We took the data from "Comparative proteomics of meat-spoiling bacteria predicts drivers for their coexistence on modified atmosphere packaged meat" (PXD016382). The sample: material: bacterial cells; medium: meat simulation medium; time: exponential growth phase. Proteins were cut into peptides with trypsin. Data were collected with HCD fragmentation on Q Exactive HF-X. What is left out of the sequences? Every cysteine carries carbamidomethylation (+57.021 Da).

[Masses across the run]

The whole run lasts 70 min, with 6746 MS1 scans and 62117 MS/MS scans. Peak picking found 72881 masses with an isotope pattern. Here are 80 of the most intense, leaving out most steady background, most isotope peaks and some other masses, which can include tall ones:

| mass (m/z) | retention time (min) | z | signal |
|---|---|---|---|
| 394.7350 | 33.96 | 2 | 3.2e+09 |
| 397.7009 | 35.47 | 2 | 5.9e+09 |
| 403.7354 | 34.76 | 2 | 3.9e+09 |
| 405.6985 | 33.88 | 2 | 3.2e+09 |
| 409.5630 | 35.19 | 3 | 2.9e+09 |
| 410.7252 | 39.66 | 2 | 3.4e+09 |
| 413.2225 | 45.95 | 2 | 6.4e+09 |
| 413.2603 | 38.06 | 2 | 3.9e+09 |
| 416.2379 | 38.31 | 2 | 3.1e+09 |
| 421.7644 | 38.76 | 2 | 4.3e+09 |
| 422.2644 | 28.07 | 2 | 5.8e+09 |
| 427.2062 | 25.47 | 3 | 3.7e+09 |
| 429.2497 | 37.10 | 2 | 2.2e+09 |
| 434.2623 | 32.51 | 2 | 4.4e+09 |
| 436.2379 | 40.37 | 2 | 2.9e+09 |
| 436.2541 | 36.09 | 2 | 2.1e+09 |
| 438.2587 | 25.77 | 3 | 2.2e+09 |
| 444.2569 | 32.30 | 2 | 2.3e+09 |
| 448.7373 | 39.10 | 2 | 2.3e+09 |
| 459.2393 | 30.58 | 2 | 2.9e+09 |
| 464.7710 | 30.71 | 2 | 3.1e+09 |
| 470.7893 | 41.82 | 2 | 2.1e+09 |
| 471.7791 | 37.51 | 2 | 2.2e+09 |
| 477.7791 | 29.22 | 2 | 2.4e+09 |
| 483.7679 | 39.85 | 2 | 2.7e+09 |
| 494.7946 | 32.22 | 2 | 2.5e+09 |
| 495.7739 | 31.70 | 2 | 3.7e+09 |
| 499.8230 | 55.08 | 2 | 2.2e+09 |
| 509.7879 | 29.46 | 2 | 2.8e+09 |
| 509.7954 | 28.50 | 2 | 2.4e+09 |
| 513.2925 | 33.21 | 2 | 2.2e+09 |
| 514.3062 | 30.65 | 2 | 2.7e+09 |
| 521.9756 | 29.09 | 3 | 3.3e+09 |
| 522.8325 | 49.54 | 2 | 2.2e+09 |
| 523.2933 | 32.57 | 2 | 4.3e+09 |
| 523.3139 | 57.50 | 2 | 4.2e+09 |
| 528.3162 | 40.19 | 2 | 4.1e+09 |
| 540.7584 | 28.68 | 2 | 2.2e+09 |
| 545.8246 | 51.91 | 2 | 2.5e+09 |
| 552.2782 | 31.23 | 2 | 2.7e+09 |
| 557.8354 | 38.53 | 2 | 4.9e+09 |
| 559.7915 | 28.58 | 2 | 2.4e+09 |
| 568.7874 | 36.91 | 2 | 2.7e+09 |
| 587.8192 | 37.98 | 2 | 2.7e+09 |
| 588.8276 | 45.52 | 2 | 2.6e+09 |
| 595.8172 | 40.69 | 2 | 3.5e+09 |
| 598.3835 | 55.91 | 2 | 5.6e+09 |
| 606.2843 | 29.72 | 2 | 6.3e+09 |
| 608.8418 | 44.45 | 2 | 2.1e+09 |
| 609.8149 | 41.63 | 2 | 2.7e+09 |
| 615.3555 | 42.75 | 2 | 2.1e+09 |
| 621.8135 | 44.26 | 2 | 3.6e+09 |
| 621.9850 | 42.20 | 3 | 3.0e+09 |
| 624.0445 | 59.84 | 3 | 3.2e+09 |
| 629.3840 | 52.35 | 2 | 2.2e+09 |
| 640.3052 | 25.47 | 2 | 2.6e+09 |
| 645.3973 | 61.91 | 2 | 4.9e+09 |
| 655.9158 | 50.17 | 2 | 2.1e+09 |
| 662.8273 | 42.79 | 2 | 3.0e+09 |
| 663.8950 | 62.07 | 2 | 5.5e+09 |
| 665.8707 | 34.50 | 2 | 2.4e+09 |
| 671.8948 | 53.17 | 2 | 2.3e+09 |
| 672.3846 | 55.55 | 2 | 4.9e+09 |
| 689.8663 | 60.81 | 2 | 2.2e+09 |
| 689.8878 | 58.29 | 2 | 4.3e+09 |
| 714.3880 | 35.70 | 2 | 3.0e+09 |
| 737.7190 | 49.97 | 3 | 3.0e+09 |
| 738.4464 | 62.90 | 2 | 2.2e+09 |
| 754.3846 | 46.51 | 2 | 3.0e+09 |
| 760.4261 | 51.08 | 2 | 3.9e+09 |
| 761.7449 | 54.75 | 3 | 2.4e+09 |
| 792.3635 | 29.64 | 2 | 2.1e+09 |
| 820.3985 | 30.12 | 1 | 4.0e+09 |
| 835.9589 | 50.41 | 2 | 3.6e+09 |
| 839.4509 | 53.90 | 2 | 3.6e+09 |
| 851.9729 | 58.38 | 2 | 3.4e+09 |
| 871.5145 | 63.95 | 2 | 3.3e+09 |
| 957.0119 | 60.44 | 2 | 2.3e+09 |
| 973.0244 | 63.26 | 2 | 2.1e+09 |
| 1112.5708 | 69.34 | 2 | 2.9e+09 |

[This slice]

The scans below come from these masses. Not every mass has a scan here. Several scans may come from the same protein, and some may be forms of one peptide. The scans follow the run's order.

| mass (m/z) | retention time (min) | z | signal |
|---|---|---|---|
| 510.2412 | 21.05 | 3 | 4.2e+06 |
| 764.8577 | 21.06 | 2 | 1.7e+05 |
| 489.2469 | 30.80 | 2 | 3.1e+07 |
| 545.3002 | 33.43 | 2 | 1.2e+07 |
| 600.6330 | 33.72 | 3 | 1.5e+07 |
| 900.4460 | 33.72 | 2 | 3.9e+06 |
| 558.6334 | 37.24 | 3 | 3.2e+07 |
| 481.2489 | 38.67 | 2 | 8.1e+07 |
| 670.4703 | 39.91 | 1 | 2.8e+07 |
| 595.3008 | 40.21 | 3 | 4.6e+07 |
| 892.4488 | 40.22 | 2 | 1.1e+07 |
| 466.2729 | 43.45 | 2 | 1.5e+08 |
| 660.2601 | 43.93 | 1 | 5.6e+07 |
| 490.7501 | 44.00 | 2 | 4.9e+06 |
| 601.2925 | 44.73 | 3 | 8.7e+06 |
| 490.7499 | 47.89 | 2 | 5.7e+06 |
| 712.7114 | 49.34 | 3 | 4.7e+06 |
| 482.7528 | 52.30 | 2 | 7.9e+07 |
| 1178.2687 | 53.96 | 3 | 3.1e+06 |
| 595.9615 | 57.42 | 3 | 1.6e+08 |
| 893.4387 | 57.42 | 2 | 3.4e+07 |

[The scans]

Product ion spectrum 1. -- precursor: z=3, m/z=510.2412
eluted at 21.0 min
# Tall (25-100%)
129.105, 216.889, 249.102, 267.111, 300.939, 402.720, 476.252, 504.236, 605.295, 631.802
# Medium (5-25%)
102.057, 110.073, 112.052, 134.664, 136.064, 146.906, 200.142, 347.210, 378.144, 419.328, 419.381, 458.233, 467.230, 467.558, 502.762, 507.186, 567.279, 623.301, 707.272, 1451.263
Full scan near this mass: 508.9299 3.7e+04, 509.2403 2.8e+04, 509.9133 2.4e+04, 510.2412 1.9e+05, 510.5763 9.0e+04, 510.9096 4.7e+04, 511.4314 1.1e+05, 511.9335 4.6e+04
What each peak is: y3 +TAR at 347.210 | y4 +E at 476.252 | y5 +E at 605.295 | y7^2+ +AK at 402.720 | y9^2+ +AE at 502.762 | y10^2+ +E at 567.279 | y11^2+ +E at 631.802 | b2 +EH at 267.111 | y4-H2O at 458.233 | b2-H2O at 249.102 | b3-H2O at 378.144 | b4-H2O at 507.186 | b6-H2O at 707.272 | a1 at 102.057 | parent-H2O^3+ at 504.236 | AK internal at 200.142 | immonium H at 110.073
Best hit: EHEEAEAKEETAR
Est. probability: 99%
Runners-up: none

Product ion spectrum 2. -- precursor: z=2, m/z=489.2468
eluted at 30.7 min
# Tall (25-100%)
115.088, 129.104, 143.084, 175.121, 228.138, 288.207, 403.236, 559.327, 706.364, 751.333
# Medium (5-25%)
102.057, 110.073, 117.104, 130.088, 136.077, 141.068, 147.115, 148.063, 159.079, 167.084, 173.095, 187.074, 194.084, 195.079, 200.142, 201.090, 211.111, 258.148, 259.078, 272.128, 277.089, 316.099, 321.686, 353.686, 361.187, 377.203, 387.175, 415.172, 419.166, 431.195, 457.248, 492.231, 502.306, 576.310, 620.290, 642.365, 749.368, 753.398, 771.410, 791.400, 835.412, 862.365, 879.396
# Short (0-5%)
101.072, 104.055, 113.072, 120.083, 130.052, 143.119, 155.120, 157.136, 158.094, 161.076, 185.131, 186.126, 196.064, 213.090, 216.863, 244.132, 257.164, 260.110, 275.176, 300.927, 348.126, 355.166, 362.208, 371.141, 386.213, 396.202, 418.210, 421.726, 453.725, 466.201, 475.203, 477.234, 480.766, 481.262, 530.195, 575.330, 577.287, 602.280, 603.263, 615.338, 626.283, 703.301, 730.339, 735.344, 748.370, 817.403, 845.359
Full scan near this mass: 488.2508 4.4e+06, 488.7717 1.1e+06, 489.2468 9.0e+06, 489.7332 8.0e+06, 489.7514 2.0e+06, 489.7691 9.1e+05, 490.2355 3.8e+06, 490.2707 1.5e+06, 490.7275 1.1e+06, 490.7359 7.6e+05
What each peak is: y1 +R at 175.121 | y2 +I at 288.207 | y3 +D at 403.236 | y4 +V at 502.306 | y5 +G at 559.327 | y6 +M[+15.9949] at 706.364 | y6^2+ at 353.686 | y7 +E at 835.412 | y7^2+ at 418.210 | y8^2+ +A at 453.725 | b2 +AA at 143.084 | b3 +E at 272.128 | b4 +M[+15.9949] at 419.166 | y1-NH3 at 158.094 | y3-NH3 at 386.213 | y6-CH4SO at 642.365 | y6-CH4SO^2+ at 321.686 | y7-CH4SO at 771.410 | y7-H2O at 817.403 | y8-CH4SO^2+ at 421.726 | b4-CH4SO at 355.166 | b7-CH4SO at 626.283 | a2 at 115.088 | a3 at 244.132 | parent-CH4SO^2+ at 457.248 | AEM[+15.9949] internal at 348.126 | immonium E at 102.057 | immonium M at 104.055
Best hit: AAEM[+15.9949]GVDIR
Est. probability: 99%
Runners-up: none
Likely also present: VQMQMGER (2+, m/z 489.73): b2 at 228.138 | y3 at 361.187 | y4 at 492.231 | y5 at 620.290 | y6 at 751.333 | y7 at 879.396

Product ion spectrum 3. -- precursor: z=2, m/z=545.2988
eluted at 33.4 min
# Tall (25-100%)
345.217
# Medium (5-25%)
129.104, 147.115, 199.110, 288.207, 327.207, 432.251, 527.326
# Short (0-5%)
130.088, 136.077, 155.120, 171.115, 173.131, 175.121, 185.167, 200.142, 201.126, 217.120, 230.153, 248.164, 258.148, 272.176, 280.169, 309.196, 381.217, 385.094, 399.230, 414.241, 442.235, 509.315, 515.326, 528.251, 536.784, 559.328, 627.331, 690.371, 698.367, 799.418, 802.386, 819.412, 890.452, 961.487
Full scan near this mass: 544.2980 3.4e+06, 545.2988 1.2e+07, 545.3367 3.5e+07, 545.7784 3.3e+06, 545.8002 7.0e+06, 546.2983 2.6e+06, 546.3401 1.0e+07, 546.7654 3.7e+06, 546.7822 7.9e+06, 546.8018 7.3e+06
Against scan 2, the neutral mass is about 112.10 Da heavier. Shared peaks include that scan's y1, y2 and y5.
What each peak is: y1 +R at 175.121 | y2 +I at 288.207 | y5 +GVD at 559.328 | y5^2+ at 280.169 | y6 +M at 690.371 | y7 +E at 819.412 | y8 +A at 890.452 | y9 +A at 961.487 | b2 +KA at 200.142 | b8 at 802.386 | parent-NH3^2+ at 536.784
Best hit: KAAEMGVDIR
Est. probability: 90%
Runners-up: none

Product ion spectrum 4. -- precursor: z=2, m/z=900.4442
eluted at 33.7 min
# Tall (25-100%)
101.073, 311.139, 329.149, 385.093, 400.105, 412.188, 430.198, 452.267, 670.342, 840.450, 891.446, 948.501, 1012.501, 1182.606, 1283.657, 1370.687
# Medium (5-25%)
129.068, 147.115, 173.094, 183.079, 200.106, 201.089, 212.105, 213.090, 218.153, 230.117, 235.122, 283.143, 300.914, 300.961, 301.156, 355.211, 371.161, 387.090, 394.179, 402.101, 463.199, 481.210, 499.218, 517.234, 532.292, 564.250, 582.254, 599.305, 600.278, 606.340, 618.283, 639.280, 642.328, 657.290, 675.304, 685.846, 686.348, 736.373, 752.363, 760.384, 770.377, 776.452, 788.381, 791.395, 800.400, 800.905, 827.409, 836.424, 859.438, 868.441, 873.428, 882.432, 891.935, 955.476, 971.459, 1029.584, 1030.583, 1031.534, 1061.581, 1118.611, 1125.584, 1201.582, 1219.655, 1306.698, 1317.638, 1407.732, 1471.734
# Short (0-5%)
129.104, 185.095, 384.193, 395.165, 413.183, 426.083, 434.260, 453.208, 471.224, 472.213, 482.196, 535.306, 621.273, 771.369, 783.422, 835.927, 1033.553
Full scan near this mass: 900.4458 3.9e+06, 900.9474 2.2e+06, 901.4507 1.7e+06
What each peak is: y1 +K at 147.115 | y2 +A at 218.153 | y3 +H at 355.211 | y4 +P at 452.267 | y5 +M[+15.9949] at 599.305 | y6 +A at 670.342 | y7 +I at 783.422 | y8 +G at 840.450 | y9 +D at 955.476 | y10 +G at 1012.501 | y11 +L at 1125.584 | y12 +G at 1182.606 | y13 +T at 1283.657 | y13^2+ at 642.328 | y14 +S at 1370.687 | y14^2+ at 685.846 | y15 +T at 1471.734 | y15^2+ at 736.373 | y16^2+ +Q at 800.400 | y17^2+ +A at 835.927 | b2 +EA at 201.089 | b3 +Q at 329.149 | b4 +T at 430.198 | b5 +S at 517.234 | b6 +T at 618.283 | b7 +G at 675.304 | b8 +L at 788.381 | b13 at 1201.582 | y1-H2O at 129.104 | y5-CH4SO at 535.306 | y6-CH4SO at 606.340 | y8-CH4SO at 776.452 | y10-CH4SO at 948.501 | y11-CH4SO at 1061.581 | y12-CH4SO at 1118.611 | y13-CH4SO at 1219.655 | y14-CH4SO at 1306.698 | y15-CH4SO at 1407.732 | y16-H2O^2+ at 791.395 | y17-NH3^2+ at 827.409 | b2-H2O at 183.079 | b3-H2O at 311.139 | b4-H2O at 412.188 | b5-H2O at 499.218 | b6-H2O at 600.278 | b7-H2O at 657.290 | b8-H2O at 770.377 | b8-NH3 at 771.369 | a2 at 173.094 | a3 at 301.156 | parent-CH4SO^2+ at 868.441 | parent-H2O^2+ at 891.446 | parent-NH3^2+ at 891.935 | AQ internal at 200.106 | QT-H2O internal at 212.105 | QT internal at 230.117 | PH internal at 235.122 | immonium Q at 101.073 | y14^2+ 13C at 686.348 | y16^2+ 13C at 800.905 | y17^2+ 13C at 836.424
Best hit: EAQTSTGLGDGIAM[+15.9949]PHAK
Est. probability: 99%
Runners-up: none

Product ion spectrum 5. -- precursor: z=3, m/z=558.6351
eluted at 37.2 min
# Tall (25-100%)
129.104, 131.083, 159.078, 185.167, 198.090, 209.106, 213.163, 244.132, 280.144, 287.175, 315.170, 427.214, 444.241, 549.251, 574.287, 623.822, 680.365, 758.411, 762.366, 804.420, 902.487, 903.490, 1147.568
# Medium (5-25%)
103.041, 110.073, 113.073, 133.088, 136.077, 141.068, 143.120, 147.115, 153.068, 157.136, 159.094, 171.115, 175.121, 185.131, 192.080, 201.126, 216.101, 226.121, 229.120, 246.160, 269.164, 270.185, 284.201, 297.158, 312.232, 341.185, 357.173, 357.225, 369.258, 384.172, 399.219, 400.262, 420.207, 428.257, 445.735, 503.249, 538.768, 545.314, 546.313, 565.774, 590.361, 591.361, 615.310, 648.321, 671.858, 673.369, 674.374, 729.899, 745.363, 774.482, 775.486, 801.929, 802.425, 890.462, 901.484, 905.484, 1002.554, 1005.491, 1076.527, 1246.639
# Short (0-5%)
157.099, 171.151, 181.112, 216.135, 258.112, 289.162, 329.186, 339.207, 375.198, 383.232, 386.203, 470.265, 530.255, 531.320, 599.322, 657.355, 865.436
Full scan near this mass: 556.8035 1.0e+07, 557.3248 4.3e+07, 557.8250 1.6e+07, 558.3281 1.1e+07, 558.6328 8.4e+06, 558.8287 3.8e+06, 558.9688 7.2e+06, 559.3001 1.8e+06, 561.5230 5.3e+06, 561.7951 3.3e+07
What each peak is: y1 +R at 175.121 | y2 +N at 289.162 | y3 +M at 420.207 | y4 +E at 549.251 | y5 +V at 648.321 | y6 +N at 762.366 | y7 +K at 890.462 | y7^2+ at 445.735 | y8 +D at 1005.491 | y8^2+ at 503.249 | y9 +A at 1076.527 | y9^2+ at 538.768 | y10 +A at 1147.568 | y10^2+ at 574.287 | y11 +V at 1246.639 | y11^2+ at 623.822 | y12^2+ +I at 680.365 | y13^2+ +V at 729.899 | y14^2+ +G at 758.411 | y15^2+ +S at 801.929 | b2 +AS at 159.078 | b3 +G at 216.101 | b4 +V at 315.170 | b5 +I at 428.257 | y9-NH3^2+ at 530.255 | y10-NH3^2+ at 565.774 | y11-NH3^2+ at 615.310 | y12-NH3^2+ at 671.858 | b2-H2O at 141.068 | b3-H2O at 198.090 | b4-H2O at 297.158 | a2 at 131.083 | a4 at 287.175 | a5 at 400.262 | GV-CO internal at 129.104 | VA-CO internal at 143.120 | GV internal at 157.099 | VA internal at 171.115 | VE-CO internal at 201.126 | DK-CO internal at 216.135 | VE internal at 229.120 | DK internal at 244.132 | AAD internal at 258.112 | GVI internal at 270.185 | IVA internal at 284.201 | y15^2+ 13C at 802.425
Best hit: ASGVIVAADKNVEMNR
Est. probability: 99%
Runners-up: none
Likely also present: IVVEQGIEAR (2+, m/z 557.33): b2 at 213.163 | y2 at 246.160 | b3 at 312.232 | y5 at 545.314 | y6 at 673.369 | y8 at 901.484

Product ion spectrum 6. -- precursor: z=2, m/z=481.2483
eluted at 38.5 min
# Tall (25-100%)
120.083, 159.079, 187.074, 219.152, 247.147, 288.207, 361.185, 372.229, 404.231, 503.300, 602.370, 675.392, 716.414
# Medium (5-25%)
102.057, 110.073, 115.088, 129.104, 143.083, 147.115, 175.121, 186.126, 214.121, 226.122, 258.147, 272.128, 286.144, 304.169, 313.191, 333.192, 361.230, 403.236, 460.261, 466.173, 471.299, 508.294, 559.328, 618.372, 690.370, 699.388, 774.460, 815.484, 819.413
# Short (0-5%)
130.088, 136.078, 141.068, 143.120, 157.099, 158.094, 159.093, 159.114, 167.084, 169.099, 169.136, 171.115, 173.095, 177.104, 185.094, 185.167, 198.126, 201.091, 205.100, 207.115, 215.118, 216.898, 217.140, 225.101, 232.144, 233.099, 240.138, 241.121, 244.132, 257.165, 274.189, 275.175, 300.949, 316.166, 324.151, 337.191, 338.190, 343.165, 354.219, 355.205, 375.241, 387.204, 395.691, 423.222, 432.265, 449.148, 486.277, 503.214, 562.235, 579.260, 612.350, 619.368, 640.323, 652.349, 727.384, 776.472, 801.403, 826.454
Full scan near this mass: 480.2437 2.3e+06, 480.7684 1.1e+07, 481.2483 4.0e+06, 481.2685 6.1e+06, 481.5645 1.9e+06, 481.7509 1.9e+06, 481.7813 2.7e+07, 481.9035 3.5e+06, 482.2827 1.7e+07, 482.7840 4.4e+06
Compared with scan 2, this peptide measures about 16.00 Da lighter. Recurring here: that scan's b2, b3, y1, y2, y3 and y5. Moved by the same mass: that scan's y6 to 690.370, y7 to 819.413.
What each peak is: y1 +R at 175.121 | y2 +I at 288.207 | y3 +D at 403.236 | y5 +GV at 559.328 | y6 +M at 690.370 | y7 +E at 819.413 | b2 +AA at 143.083 | b3 +E at 272.128 | y1-NH3 at 158.094 | y7-H2O at 801.403 | a2 at 115.088 | a3 at 244.132 | immonium E at 102.057
Best hit: AAEMGVDIR
Est. probability: 90%
Runners-up: none
Likely also present: DAVGFVPQK (2+, m/z 480.77): y1 at 147.115 | b2 at 187.074 | y2 at 275.175 | b3 at 286.144 | b4 at 343.165 | y3 at 372.229 | y4 at 471.299 | y5 at 618.372 | y6 at 675.392 | y7 at 774.460

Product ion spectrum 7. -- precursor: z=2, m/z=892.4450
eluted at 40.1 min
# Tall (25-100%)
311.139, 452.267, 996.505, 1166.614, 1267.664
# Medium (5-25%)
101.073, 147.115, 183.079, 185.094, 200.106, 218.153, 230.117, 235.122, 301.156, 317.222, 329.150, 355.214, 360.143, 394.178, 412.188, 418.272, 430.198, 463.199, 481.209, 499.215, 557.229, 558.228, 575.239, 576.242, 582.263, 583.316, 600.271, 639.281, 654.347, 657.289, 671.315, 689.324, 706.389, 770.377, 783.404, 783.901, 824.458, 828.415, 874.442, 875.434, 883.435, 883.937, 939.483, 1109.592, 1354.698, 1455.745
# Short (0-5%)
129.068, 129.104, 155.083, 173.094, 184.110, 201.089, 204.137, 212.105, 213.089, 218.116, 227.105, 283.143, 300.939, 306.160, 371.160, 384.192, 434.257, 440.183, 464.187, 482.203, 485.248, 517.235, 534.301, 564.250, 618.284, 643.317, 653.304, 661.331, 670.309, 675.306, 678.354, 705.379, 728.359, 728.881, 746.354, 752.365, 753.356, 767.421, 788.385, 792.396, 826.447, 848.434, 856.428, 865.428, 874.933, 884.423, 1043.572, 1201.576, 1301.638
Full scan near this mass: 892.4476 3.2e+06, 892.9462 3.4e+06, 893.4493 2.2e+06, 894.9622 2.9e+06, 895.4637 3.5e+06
Compared with scan 4, this peptide measures about 16.00 Da lighter. The peaks in common include that scan's b6, b7, b8, b13, y1, y2, y3 and y4. Shifted by that mass: scan 4's y6 to 654.347, y8 to 824.458, y9 to 939.483, y10 to 996.505, y11 to 1109.592.
What each peak is: y1 +K at 147.115 | y2 +A at 218.153 | y3 +H at 355.214 | y4 +P at 452.267 | y6 +AM at 654.347 | y8 +GI at 824.458 | y9 +D at 939.483 | y10 +G at 996.505 | y11 +L at 1109.592 | y12 +G at 1166.614 | y13 +T at 1267.664 | y14 +S at 1354.698 | y15 +T at 1455.745 | b2 +EA at 201.089 | b3 +Q at 329.150 | b4 +T at 430.198 | b5 +S at 517.235 | b6 +T at 618.284 | b7 +G at 675.306 | b8 +L at 788.385 | b13 at 1201.576 | y1-H2O at 129.104 | y4-H2O at 434.257 | y16-H2O^2+ at 783.404 | b2-H2O at 183.079 | b3-H2O at 311.139 | b4-H2O at 412.188 | b5-H2O at 499.215 | b6-H2O at 600.271 | b7-H2O at 657.289 | b8-H2O at 770.377 | a2 at 173.094 | a3 at 301.156 | parent-H2O^2+ at 883.435 | parent-NH3^2+ at 883.937 | AQ internal at 200.106 | QT-H2O internal at 212.105 | QT internal at 230.117 | PH internal at 235.122 | PHA internal at 306.160 | immonium Q at 101.073 | y16-H2O^2+ 13C at 783.901
Best hit: EAQTSTGLGDGIAMPHAK
Est. probability: 99%
Runners-up: none

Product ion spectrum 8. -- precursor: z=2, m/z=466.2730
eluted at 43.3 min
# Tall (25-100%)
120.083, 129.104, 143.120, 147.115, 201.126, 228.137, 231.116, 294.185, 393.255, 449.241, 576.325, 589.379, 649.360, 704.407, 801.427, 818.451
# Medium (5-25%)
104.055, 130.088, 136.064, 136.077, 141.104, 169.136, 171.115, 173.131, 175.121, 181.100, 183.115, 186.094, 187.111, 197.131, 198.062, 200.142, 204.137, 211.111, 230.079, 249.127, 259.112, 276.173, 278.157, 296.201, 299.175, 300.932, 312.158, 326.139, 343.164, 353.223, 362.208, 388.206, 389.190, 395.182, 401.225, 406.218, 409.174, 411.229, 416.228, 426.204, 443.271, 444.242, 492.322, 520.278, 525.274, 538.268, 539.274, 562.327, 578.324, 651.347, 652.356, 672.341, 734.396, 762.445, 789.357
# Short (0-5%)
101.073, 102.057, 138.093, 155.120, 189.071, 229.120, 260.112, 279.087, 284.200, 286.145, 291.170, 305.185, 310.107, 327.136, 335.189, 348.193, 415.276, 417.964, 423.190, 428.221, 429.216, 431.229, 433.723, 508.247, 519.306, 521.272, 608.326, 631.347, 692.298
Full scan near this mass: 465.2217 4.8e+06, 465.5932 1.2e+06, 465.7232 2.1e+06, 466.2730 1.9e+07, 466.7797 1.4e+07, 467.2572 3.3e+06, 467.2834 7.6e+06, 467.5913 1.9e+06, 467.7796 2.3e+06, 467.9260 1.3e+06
What each peak is: y1 +K at 147.115 | y2 +F at 294.185 | y3 +V at 393.255 | y4 +V at 492.322 | y5 +P at 589.379 | y6 +D at 704.407 | y7 +N at 818.451 | b2 +IN at 228.137 | b3 +D at 343.164 | y1-H2O at 129.104 | y1-NH3 at 130.088 | y2-H2O at 276.173 | y7-NH3 at 801.427 | b2-NH3 at 211.111 | b3-NH3 at 326.139 | b4-NH3 at 423.190 | a2 at 200.142 | PVV internal at 296.201 | DPV internal at 312.158 | NDP internal at 327.136 | DPVV internal at 411.229 | NDPV internal at 426.204 | PVVF internal at 443.271 | immonium F at 120.083
Best hit: INDPVVFK
Est. probability: 99%
Runners-up: none
Likely also present: LGISLSGTGK (2+, m/z 466.78): b2 at 171.115 | y2 at 204.137 | b3 at 284.200 | y3 at 305.185 | y4 at 362.208 | y5 at 449.241 | y6 at 562.327 | y7 at 649.360 | y8 at 762.445

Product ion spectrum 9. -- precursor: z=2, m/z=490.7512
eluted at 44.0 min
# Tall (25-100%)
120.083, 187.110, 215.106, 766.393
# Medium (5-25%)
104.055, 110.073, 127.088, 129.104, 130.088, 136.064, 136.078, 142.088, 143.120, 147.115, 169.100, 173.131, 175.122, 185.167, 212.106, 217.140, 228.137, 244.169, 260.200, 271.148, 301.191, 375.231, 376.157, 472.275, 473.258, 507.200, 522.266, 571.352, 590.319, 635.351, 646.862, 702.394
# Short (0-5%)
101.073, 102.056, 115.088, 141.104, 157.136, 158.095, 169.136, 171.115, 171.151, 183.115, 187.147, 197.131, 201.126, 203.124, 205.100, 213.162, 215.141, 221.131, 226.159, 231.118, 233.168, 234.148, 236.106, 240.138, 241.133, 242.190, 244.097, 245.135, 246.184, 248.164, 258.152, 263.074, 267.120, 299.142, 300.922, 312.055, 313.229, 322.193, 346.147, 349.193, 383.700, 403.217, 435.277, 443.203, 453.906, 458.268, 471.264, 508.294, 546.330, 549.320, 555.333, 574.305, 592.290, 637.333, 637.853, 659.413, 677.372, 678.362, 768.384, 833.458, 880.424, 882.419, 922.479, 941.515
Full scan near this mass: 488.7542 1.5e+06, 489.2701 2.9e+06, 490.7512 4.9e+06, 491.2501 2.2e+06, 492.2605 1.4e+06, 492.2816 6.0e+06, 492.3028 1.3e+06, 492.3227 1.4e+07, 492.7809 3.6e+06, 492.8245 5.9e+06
What each peak is: y1 +K at 147.115 | y2 +L at 260.200 | y3 +D at 375.231 | y4 +M[+15.9949] at 522.266 | y5 +I at 635.351 | y6 +M at 766.393 | y6^2+ at 383.700 | b2 +DV at 215.106 | b3 +M at 346.147 | y1-H2O at 129.104 | y1-NH3 at 130.088 | y2-H2O at 242.190 | y4-CH4SO at 458.268 | y5-CH4SO at 571.352 | y6-CH4SO at 702.394 | a2 at 187.110 | IM[+15.9949]D internal at 376.157 | MIM[+15.9949]D internal at 507.200 | immonium M at 104.055
Best hit: DVMIM[+15.9949]DLK
Est. probability: 99%
Runners-up: none

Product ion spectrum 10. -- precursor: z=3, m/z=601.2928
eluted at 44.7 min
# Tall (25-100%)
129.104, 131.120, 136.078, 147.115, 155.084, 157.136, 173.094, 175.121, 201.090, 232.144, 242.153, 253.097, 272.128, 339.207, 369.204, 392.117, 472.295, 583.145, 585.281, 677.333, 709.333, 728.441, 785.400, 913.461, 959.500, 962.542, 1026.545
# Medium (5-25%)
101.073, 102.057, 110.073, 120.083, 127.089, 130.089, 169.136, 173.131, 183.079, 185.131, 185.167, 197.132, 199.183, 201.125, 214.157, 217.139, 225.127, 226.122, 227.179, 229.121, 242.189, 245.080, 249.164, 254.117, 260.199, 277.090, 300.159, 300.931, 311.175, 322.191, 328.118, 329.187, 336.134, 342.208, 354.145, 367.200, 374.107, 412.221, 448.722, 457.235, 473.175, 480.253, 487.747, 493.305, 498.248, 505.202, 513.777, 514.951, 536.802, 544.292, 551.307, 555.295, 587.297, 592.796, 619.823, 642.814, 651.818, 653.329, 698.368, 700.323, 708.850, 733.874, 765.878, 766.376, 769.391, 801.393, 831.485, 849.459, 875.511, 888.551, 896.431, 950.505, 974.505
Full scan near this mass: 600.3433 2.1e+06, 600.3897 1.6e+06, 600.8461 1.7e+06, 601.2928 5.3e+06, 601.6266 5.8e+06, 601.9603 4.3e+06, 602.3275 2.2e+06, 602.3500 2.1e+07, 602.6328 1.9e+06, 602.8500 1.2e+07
What each peak is: y1 +R at 175.121 | y2 +G at 232.144 | y3 +H at 369.204 | y4 +E at 498.248 | y5 +S at 585.281 | y6 +L at 698.368 | y7 +S at 785.400 | y8 +Q at 913.461 | y8^2+ at 457.235 | y9 +I at 1026.545 | y9^2+ at 513.777 | y10^2+ +M[+15.9949] at 587.297 | y11^2+ +E at 651.818 | y12^2+ +D at 709.333 | y13^2+ +I at 765.878 | y14^2+ +A at 801.393 | b2 +EA at 201.090 | b3 +A at 272.128 | y8-NH3 at 896.431 | y8-NH3^2+ at 448.722 | y10-CH4SO^2+ at 555.295 | y11-H2O^2+ at 642.814 | y12-CH4SO^2+ at 677.333 | y12-H2O^2+ at 700.323 | y13-CH4SO^2+ at 733.874 | y14-CH4SO^2+ at 769.391 | b2-H2O at 183.079 | b3-H2O at 254.117 | b4-H2O at 367.200 | a1 at 102.057 | a2 at 173.094 | AID internal at 300.159 | IQS-H2O internal at 311.175 | IQS internal at 329.187 | SEH-H2O internal at 336.134 | SEH internal at 354.145 | DEM[+15.9949]-H2O internal at 374.107 | DEM[+15.9949] internal at 392.117 | IDEM[+15.9949] internal at 505.202 | immonium Q at 101.073 | immonium H at 110.073 | y13^2+ 13C at 766.376
Best hit: EAAIDEM[+15.9949]IQSLSEHGR
Est. probability: 99%
Runners-up: none

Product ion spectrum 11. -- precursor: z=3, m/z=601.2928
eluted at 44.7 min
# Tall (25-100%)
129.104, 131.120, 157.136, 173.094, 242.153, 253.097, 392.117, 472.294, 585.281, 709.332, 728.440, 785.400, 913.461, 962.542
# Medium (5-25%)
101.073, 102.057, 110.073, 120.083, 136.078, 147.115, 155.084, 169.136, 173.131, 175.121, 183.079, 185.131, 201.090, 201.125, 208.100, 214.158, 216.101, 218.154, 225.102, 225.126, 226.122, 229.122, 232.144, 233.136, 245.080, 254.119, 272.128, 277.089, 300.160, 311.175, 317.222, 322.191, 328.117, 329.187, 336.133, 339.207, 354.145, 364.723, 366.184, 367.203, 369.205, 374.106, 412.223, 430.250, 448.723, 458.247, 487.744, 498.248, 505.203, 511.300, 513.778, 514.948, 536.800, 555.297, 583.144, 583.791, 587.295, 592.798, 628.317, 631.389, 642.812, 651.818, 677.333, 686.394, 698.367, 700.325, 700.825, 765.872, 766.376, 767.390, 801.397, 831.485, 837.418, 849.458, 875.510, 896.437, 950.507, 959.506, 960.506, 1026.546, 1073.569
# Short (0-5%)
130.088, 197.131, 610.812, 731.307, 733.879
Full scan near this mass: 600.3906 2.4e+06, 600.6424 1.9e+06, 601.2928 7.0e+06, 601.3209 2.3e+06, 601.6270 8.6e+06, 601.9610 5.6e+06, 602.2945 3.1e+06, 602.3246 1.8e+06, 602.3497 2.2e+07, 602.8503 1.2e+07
The same precursor as scan 10 and at about the same time. The peaks in common include scan 10's y8, y9, y9^2+, y10^2+, y11^2+, y12^2+, y13^2+ and y14^2+.
What each peak is: y1 +R at 175.121 | y2 +G at 232.144 | y3 +H at 369.205 | y4 +E at 498.248 | y5 +S at 585.281 | y6 +L at 698.367 | y7 +S at 785.400 | y8 +Q at 913.461 | y9 +I at 1026.546 | y9^2+ at 513.778 | y10^2+ +M[+15.9949] at 587.295 | y11^2+ +E at 651.818 | y12^2+ +D at 709.332 | y13^2+ +I at 765.872 | y14^2+ +A at 801.397 | b2 +EA at 201.090 | b3 +A at 272.128 | y7-H2O at 767.390 | y8-NH3 at 896.437 | y8-NH3^2+ at 448.723 | y10-CH4SO^2+ at 555.297 | y11-H2O^2+ at 642.812 | y12-CH4SO^2+ at 677.333 | y12-H2O^2+ at 700.325 | y12-NH3^2+ at 700.825 | y13-CH4SO^2+ at 733.879 | b2-H2O at 183.079 | b3-H2O at 254.119 | b4-H2O at 367.203 | a1 at 102.057 | a2 at 173.094 | AID internal at 300.160 | IQS-H2O internal at 311.175 | IQS internal at 329.187 | SEH-H2O internal at 336.133 | SEH internal at 354.145 | DEM[+15.9949]-H2O internal at 374.106 | DEM[+15.9949] internal at 392.117 | IDEM[+15.9949] internal at 505.203 | immonium Q at 101.073 | immonium H at 110.073 | y13^2+ 13C at 766.376
Best hit: EAAIDEM[+15.9949]IQSLSEHGR
Est. probability: 99%
Runners-up: none

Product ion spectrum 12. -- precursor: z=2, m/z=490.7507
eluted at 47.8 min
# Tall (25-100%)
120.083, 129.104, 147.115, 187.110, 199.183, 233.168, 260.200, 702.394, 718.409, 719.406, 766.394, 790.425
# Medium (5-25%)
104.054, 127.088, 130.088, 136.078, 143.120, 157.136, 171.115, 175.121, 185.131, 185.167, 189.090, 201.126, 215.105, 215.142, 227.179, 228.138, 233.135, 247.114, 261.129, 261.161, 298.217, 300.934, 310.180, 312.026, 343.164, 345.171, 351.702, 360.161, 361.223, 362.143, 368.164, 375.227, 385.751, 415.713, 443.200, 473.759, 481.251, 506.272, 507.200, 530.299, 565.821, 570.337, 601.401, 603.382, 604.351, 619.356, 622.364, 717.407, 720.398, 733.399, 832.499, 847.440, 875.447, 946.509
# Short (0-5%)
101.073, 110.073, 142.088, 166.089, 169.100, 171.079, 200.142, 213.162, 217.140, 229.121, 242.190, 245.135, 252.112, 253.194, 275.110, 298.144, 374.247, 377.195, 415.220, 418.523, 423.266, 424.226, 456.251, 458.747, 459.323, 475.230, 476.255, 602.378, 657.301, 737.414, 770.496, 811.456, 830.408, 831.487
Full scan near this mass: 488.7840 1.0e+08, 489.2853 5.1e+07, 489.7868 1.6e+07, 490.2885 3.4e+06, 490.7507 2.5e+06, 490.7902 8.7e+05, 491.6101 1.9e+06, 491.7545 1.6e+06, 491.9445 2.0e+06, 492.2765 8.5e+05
Same precursor as scan 9, but 4 min later. A modification may sit on another residue here, which would move the fragments between the two sites. Recurring here: scan 9's b2, y1, y2, y3 and y6.
What each peak is: y1 +K at 147.115 | y2 +L at 260.200 | y3 +D at 375.227 | y4 +M at 506.272 | y5 +I at 619.356 | y5^2+ at 310.180 | y6 +M[+15.9949] at 766.394 | b2 +DV at 215.105 | b3 +M[+15.9949] at 362.143 | b4 +I at 475.230 | y1-H2O at 129.104 | y1-NH3 at 130.088 | y2-H2O at 242.190 | y6-CH4SO at 702.394 | y7-H2O^2+ at 424.226 | b3-CH4SO at 298.144 | b6-CH4SO at 657.301 | a2 at 187.110 | parent-CH4SO^2+ at 458.747 | IMD internal at 360.161 | M[+15.9949]IMD internal at 507.200 | immonium M at 104.054
Best hit: DVM[+15.9949]IMDLK
Est. probability: 99%
Runners-up: none
Likely also present: LILAIVQDKDSVR (3+, m/z 490.63): y1 at 175.121 | b2 at 227.179 | y3 at 361.223 | y4 at 476.255 | y5 at 604.351 | y7 at 847.440 | y8 at 946.509

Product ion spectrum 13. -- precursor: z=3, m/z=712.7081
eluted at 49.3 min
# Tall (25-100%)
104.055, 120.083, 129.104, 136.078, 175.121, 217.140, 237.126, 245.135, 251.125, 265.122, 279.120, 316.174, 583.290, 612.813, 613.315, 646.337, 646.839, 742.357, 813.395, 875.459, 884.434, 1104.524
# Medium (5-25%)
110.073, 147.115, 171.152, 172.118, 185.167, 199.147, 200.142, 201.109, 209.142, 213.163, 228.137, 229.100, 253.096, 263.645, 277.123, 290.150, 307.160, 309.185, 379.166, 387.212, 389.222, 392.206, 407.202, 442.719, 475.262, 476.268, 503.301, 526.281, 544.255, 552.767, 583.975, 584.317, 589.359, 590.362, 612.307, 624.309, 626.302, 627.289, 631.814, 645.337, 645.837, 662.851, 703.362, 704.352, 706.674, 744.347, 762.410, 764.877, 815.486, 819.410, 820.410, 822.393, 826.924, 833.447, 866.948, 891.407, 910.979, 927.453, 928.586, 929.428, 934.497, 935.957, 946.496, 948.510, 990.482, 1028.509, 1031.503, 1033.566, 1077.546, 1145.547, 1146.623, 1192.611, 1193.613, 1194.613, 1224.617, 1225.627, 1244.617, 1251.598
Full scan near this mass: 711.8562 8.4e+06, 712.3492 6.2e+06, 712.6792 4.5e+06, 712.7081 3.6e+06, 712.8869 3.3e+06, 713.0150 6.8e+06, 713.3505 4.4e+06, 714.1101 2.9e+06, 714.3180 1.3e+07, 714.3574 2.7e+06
What each peak is: y1 +R at 175.121 | y5 at 503.301 | y8 +QAL at 815.486 | y15^2+ at 762.410 | y17^2+ +PE at 875.459 | y18^2+ +A at 910.979 | y19^2+ +A at 946.496 | b2 +MI at 245.135 | b3 +A at 316.174 | b4 +A at 387.212 | b6 +PE at 613.315 | y17-NH3^2+ at 866.948 | a2 at 217.140 | immonium M at 104.055 | immonium H at 110.073
Best hit: MIAAPEGANDTHLQALAGLSR
Est. probability: 90%
Runners-up: none

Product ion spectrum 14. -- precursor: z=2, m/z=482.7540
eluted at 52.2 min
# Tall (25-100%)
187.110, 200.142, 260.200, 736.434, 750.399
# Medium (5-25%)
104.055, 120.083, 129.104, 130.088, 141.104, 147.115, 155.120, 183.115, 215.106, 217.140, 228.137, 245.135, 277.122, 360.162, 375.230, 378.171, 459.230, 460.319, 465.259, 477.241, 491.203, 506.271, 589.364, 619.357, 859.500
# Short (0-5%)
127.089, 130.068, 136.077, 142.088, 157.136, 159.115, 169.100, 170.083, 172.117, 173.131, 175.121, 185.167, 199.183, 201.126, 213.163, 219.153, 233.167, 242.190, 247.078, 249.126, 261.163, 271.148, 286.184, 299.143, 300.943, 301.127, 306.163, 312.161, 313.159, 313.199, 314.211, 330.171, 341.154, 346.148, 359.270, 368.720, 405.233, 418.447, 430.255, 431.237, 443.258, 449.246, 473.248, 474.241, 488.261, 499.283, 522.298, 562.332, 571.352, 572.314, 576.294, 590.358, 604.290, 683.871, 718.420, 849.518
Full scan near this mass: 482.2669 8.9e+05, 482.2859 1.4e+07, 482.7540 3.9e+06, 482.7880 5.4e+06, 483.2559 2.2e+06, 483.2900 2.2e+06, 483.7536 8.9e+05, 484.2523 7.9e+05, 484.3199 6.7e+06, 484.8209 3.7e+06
Relative to scan 12, this peptide measures about 15.99 Da lighter. Recurring here: scan 12's b2, y1, y2, y3, y4 and y5. Shifted by that mass: that scan's b3 to 346.148, b4 to 459.230, y6 to 750.399.
What each peak is: y1 +K at 147.115 | y2 +L at 260.200 | y3 +D at 375.230 | y4 +M at 506.271 | y5 +I at 619.357 | y6 +M at 750.399 | b2 +DV at 215.106 | b3 +M at 346.148 | b4 +I at 459.230 | y1-H2O at 129.104 | y1-NH3 at 130.088 | y2-H2O at 242.190 | y4-H2O at 488.261 | a2 at 187.110 | a4 at 431.237 | parent-NH3^2+ at 474.241 | IMD internal at 360.162 | IMDL internal at 473.248 | MIMD internal at 491.203 | immonium M at 104.055
Best hit: DVMIMDLK
Est. probability: 99%
Runners-up: none
Likely also present: NIFETVIK (2+, m/z 482.29): b2 at 228.137 | y3 at 359.270 | y4 at 460.319 | y5 at 589.364 | y6 at 736.434 | y7 at 849.518

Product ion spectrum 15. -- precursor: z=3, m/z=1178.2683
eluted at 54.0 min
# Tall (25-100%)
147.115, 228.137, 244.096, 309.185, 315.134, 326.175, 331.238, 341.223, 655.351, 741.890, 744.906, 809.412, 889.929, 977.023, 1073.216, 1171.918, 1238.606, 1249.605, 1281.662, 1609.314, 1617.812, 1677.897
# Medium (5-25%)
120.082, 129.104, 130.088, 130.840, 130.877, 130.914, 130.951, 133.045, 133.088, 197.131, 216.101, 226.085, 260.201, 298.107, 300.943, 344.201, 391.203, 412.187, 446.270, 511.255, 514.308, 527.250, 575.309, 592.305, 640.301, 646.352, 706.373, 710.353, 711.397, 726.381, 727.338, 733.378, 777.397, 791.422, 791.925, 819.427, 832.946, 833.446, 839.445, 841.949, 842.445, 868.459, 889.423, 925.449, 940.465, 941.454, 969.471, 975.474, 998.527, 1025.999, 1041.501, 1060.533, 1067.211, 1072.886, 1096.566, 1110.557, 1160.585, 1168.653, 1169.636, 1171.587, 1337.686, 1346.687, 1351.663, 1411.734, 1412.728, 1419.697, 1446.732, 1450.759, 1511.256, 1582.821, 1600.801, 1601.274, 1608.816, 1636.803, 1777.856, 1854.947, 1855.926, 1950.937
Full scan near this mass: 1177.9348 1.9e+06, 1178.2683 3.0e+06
What each peak is: y1 +K at 147.115 | y2 +L at 260.201 | y3 +A at 331.238 | y4 +D at 446.270 | y5 +E at 575.309 | y6 +A at 646.352 | y7 +M at 777.397 | y8 +Y at 940.465 | y9 +T at 1041.501 | y11 +AH at 1249.605 | y13 +GI at 1419.697 | y13^2+ at 710.353 | y15 +PT at 1617.812 | y15^2+ at 809.412 | y16 +C at 1777.856 | y16^2+ at 889.423 | y18^2+ +TA at 975.474 | y20^2+ +AV at 1060.533 | y24^2+ at 1281.662 | y30^2+ at 1608.816 | y30^3+ at 1072.886 | y31^3+ +A at 1096.566 | b2 +NE at 244.096 | b3 +A at 315.134 | b4 +P at 412.187 | b5 +V at 511.255 | b6 +E at 640.301 | b7 +S at 727.338 | b9 +NK at 969.471 | b13 at 1411.734 | b13^2+ at 706.373 | b14^2+ +A at 741.890 | b15^2+ +V at 791.422 | b16^2+ +T at 841.949 | b30^2+ at 1600.801 | y1-H2O at 129.104 | y1-NH3 at 130.088 | b2-H2O at 226.085 | b3-NH3 at 298.107 | b14-NH3^2+ at 733.378 | b16-H2O^2+ at 832.946 | b16-NH3^2+ at 833.446 | b17-H2O^2+ at 868.459 | a2 at 216.101 | parent-H2O^3+ at 1171.587 | parent-NH3^3+ at 1171.918 | PV internal at 197.131 | PVE internal at 326.175 | PFV internal at 344.201 | PFVVA internal at 514.308 | PVESN internal at 527.250 | PVESNK internal at 655.351 | immonium F at 120.082 | immonium C(cam) at 133.045 | b15^2+ 13C at 791.925 | b16^2+ 13C at 842.445 | y16^2+ 13C at 889.929 | y30^3+ 13C at 1073.216 | b13 13C at 1412.728 | y30^2+ 13C at 1609.314
Best hit: NEAPVESNKPFVVAVTACPTGIAHTYMAEDALK picked at isotope +2
Est. probability: 70%
Runners-up: NEAPVESN[+0.9840]KPFVVAVTACPTGIAHTYMAEDALK picked at isotope +1, probability 25%
The extra dalton could be deamidation or an isotope peak.

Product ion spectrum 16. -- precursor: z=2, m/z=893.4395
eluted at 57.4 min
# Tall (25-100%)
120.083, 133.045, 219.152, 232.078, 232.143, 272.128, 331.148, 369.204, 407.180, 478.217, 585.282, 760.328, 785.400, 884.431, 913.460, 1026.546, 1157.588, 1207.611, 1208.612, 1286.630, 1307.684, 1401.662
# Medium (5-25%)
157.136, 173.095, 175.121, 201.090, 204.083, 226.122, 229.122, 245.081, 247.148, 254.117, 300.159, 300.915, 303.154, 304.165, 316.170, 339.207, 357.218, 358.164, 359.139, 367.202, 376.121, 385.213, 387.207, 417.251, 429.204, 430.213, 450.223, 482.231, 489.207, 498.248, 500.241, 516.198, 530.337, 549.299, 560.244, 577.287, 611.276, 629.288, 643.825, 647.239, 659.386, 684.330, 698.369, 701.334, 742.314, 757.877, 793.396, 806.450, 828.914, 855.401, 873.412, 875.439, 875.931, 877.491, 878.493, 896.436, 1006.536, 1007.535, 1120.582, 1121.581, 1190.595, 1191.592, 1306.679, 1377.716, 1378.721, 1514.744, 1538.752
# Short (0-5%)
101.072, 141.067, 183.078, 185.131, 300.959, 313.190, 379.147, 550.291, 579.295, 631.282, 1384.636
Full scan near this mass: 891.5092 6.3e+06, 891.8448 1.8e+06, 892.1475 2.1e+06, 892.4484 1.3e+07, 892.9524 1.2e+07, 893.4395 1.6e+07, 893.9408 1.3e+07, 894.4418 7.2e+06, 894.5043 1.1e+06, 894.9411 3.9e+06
Relative to scan 10, this peptide measures about 15.99 Da lighter. The peaks in common include that scan's y2, y3, y4, y5, y6, y7, y8 and y9. Shifted by that mass, divided by the ion's charge: that scan's y10^2+ to 579.295, y11^2+ to 643.825, y12^2+ to 701.334, y13^2+ to 757.877, y14^2+ to 793.396.
What each peak is: y1 +R at 175.121 | y2 +G at 232.143 | y3 +H at 369.204 | y4 +E at 498.248 | y5 +S at 585.282 | y6 +L at 698.369 | y7 +S at 785.400 | y8 +Q at 913.460 | y9 +I at 1026.546 | y10 +M at 1157.588 | y10^2+ at 579.295 | y11 +E at 1286.630 | y11^2+ at 643.825 | y12 +D at 1401.662 | y12^2+ at 701.334 | y13 +I at 1514.744 | y13^2+ at 757.877 | y14^2+ +A at 793.396 | y15^2+ +A at 828.914 | b2 +EA at 201.090 | b3 +A at 272.128 | b4 +I at 385.213 | b5 +D at 500.241 | b6 +E at 629.288 | b7 +M at 760.328 | b8 +I at 873.412 | y8-NH3 at 896.436 | y12-NH3 at 1384.636 | b2-H2O at 183.078 | b3-H2O at 254.117 | b4-H2O at 367.202 | b5-H2O at 482.231 | b6-H2O at 611.276 | b7-H2O at 742.314 | b8-H2O at 855.401 | a2 at 173.095 | a4 at 357.218 | parent-H2O^2+ at 884.431 | AI-CO internal at 157.136 | AI internal at 185.131 | ID internal at 229.122 | DE internal at 245.081 | AID internal at 300.159 | IDE internal at 358.164 | DEM internal at 376.121 | AIDE internal at 429.204 | IDEM internal at 489.207 | immonium Q at 101.072
Best hit: EAAIDEMIQSLSEHGR
Est. probability: 99%
Runners-up: none
Likely also present: FVCAVSNEAFEIIER (2+, m/z 892.45): b2 at 247.148 | y2 at 304.165 | b3 at 407.180 | y3 at 417.251 | b4 at 478.217 | y4 at 530.337 | b5 at 577.287 | y6 at 806.450 | y7 at 877.491 | y8 at 1006.536 | y9 at 1120.582 | y10 at 1207.611 | y11 at 1306.679 | y12 at 1377.716

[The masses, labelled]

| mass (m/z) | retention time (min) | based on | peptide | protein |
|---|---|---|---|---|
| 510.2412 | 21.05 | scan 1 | EHEEAEAKEETAR | PTS fructose transporter subunit IIC (A0A7Z8CYA2) |
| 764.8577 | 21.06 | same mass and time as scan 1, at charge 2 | EHEEAEAKEETAR | PTS fructose transporter subunit IIC (A0A7Z8CYA2) |
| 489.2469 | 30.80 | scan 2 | AAEM[+15.9949]GVDIR | PTS fructose transporter subunit IIC (A0A7Z8CYA2) |
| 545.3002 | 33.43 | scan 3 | KAAEMGVDIR | PTS fructose transporter subunit IIC (A0A7Z8CYA2) |
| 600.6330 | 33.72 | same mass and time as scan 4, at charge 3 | EAQTSTGLGDGIAM[+15.9949]PHAK | PTS fructose transporter subunit IIC (A0A7Z8CYA2) |
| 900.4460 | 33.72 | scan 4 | EAQTSTGLGDGIAM[+15.9949]PHAK | PTS fructose transporter subunit IIC (A0A7Z8CYA2) |
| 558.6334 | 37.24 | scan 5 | ASGVIVAADKNVEMNR | PTS fructose transporter subunit IIC (A0A7Z8CYA2) |
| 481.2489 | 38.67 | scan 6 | AAEMGVDIR | PTS fructose transporter subunit IIC (A0A7Z8CYA2) |
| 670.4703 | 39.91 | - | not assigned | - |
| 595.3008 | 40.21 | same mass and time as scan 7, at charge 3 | EAQTSTGLGDGIAMPHAK | PTS fructose transporter subunit IIC (A0A7Z8CYA2) |
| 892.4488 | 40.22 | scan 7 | EAQTSTGLGDGIAMPHAK | PTS fructose transporter subunit IIC (A0A7Z8CYA2) |
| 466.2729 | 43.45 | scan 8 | INDPVVFK | PTS fructose transporter subunit IIC (A0A7Z8CYA2) |
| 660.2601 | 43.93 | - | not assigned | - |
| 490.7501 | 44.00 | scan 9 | DVMIM[+15.9949]DLK | PTS fructose transporter subunit IIC (A0A7Z8CYA2) |
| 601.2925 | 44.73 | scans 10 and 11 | EAAIDEM[+15.9949]IQSLSEHGR | PTS fructose transporter subunit IIC (A0A7Z8CYA2) |
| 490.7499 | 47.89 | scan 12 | DVM[+15.9949]IMDLK | PTS fructose transporter subunit IIC (A0A7Z8CYA2) |
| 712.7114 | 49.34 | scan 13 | MIAAPEGANDTHLQALAGLSR | PTS fructose transporter subunit IIC (A0A7Z8CYA2) |
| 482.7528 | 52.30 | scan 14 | DVMIMDLK | PTS fructose transporter subunit IIC (A0A7Z8CYA2) |
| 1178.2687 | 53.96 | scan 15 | NEAPVESNKPFVVAVTACPTGIAHTYMAEDALK picked at isotope +2 (uncertain) | PTS fructose transporter subunit IIC (A0A7Z8CYA2) |
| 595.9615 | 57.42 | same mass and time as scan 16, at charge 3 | EAAIDEMIQSLSEHGR | PTS fructose transporter subunit IIC (A0A7Z8CYA2) |
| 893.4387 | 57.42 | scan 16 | EAAIDEMIQSLSEHGR | PTS fructose transporter subunit IIC (A0A7Z8CYA2) |

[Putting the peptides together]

- Scans 1, 2, 3, 4, 5, 6, 7, 8, 9, 10, 11, 12, 13, 14, 15 and 16: 10 peptides of PTS fructose transporter subunit IIC (CKN69_07615, A0A7Z8CYA2). These scans cover residues 10-17, 22-45, 52-69, 102-122, 152-197, 199-208 and 229-244 of its 628 residues.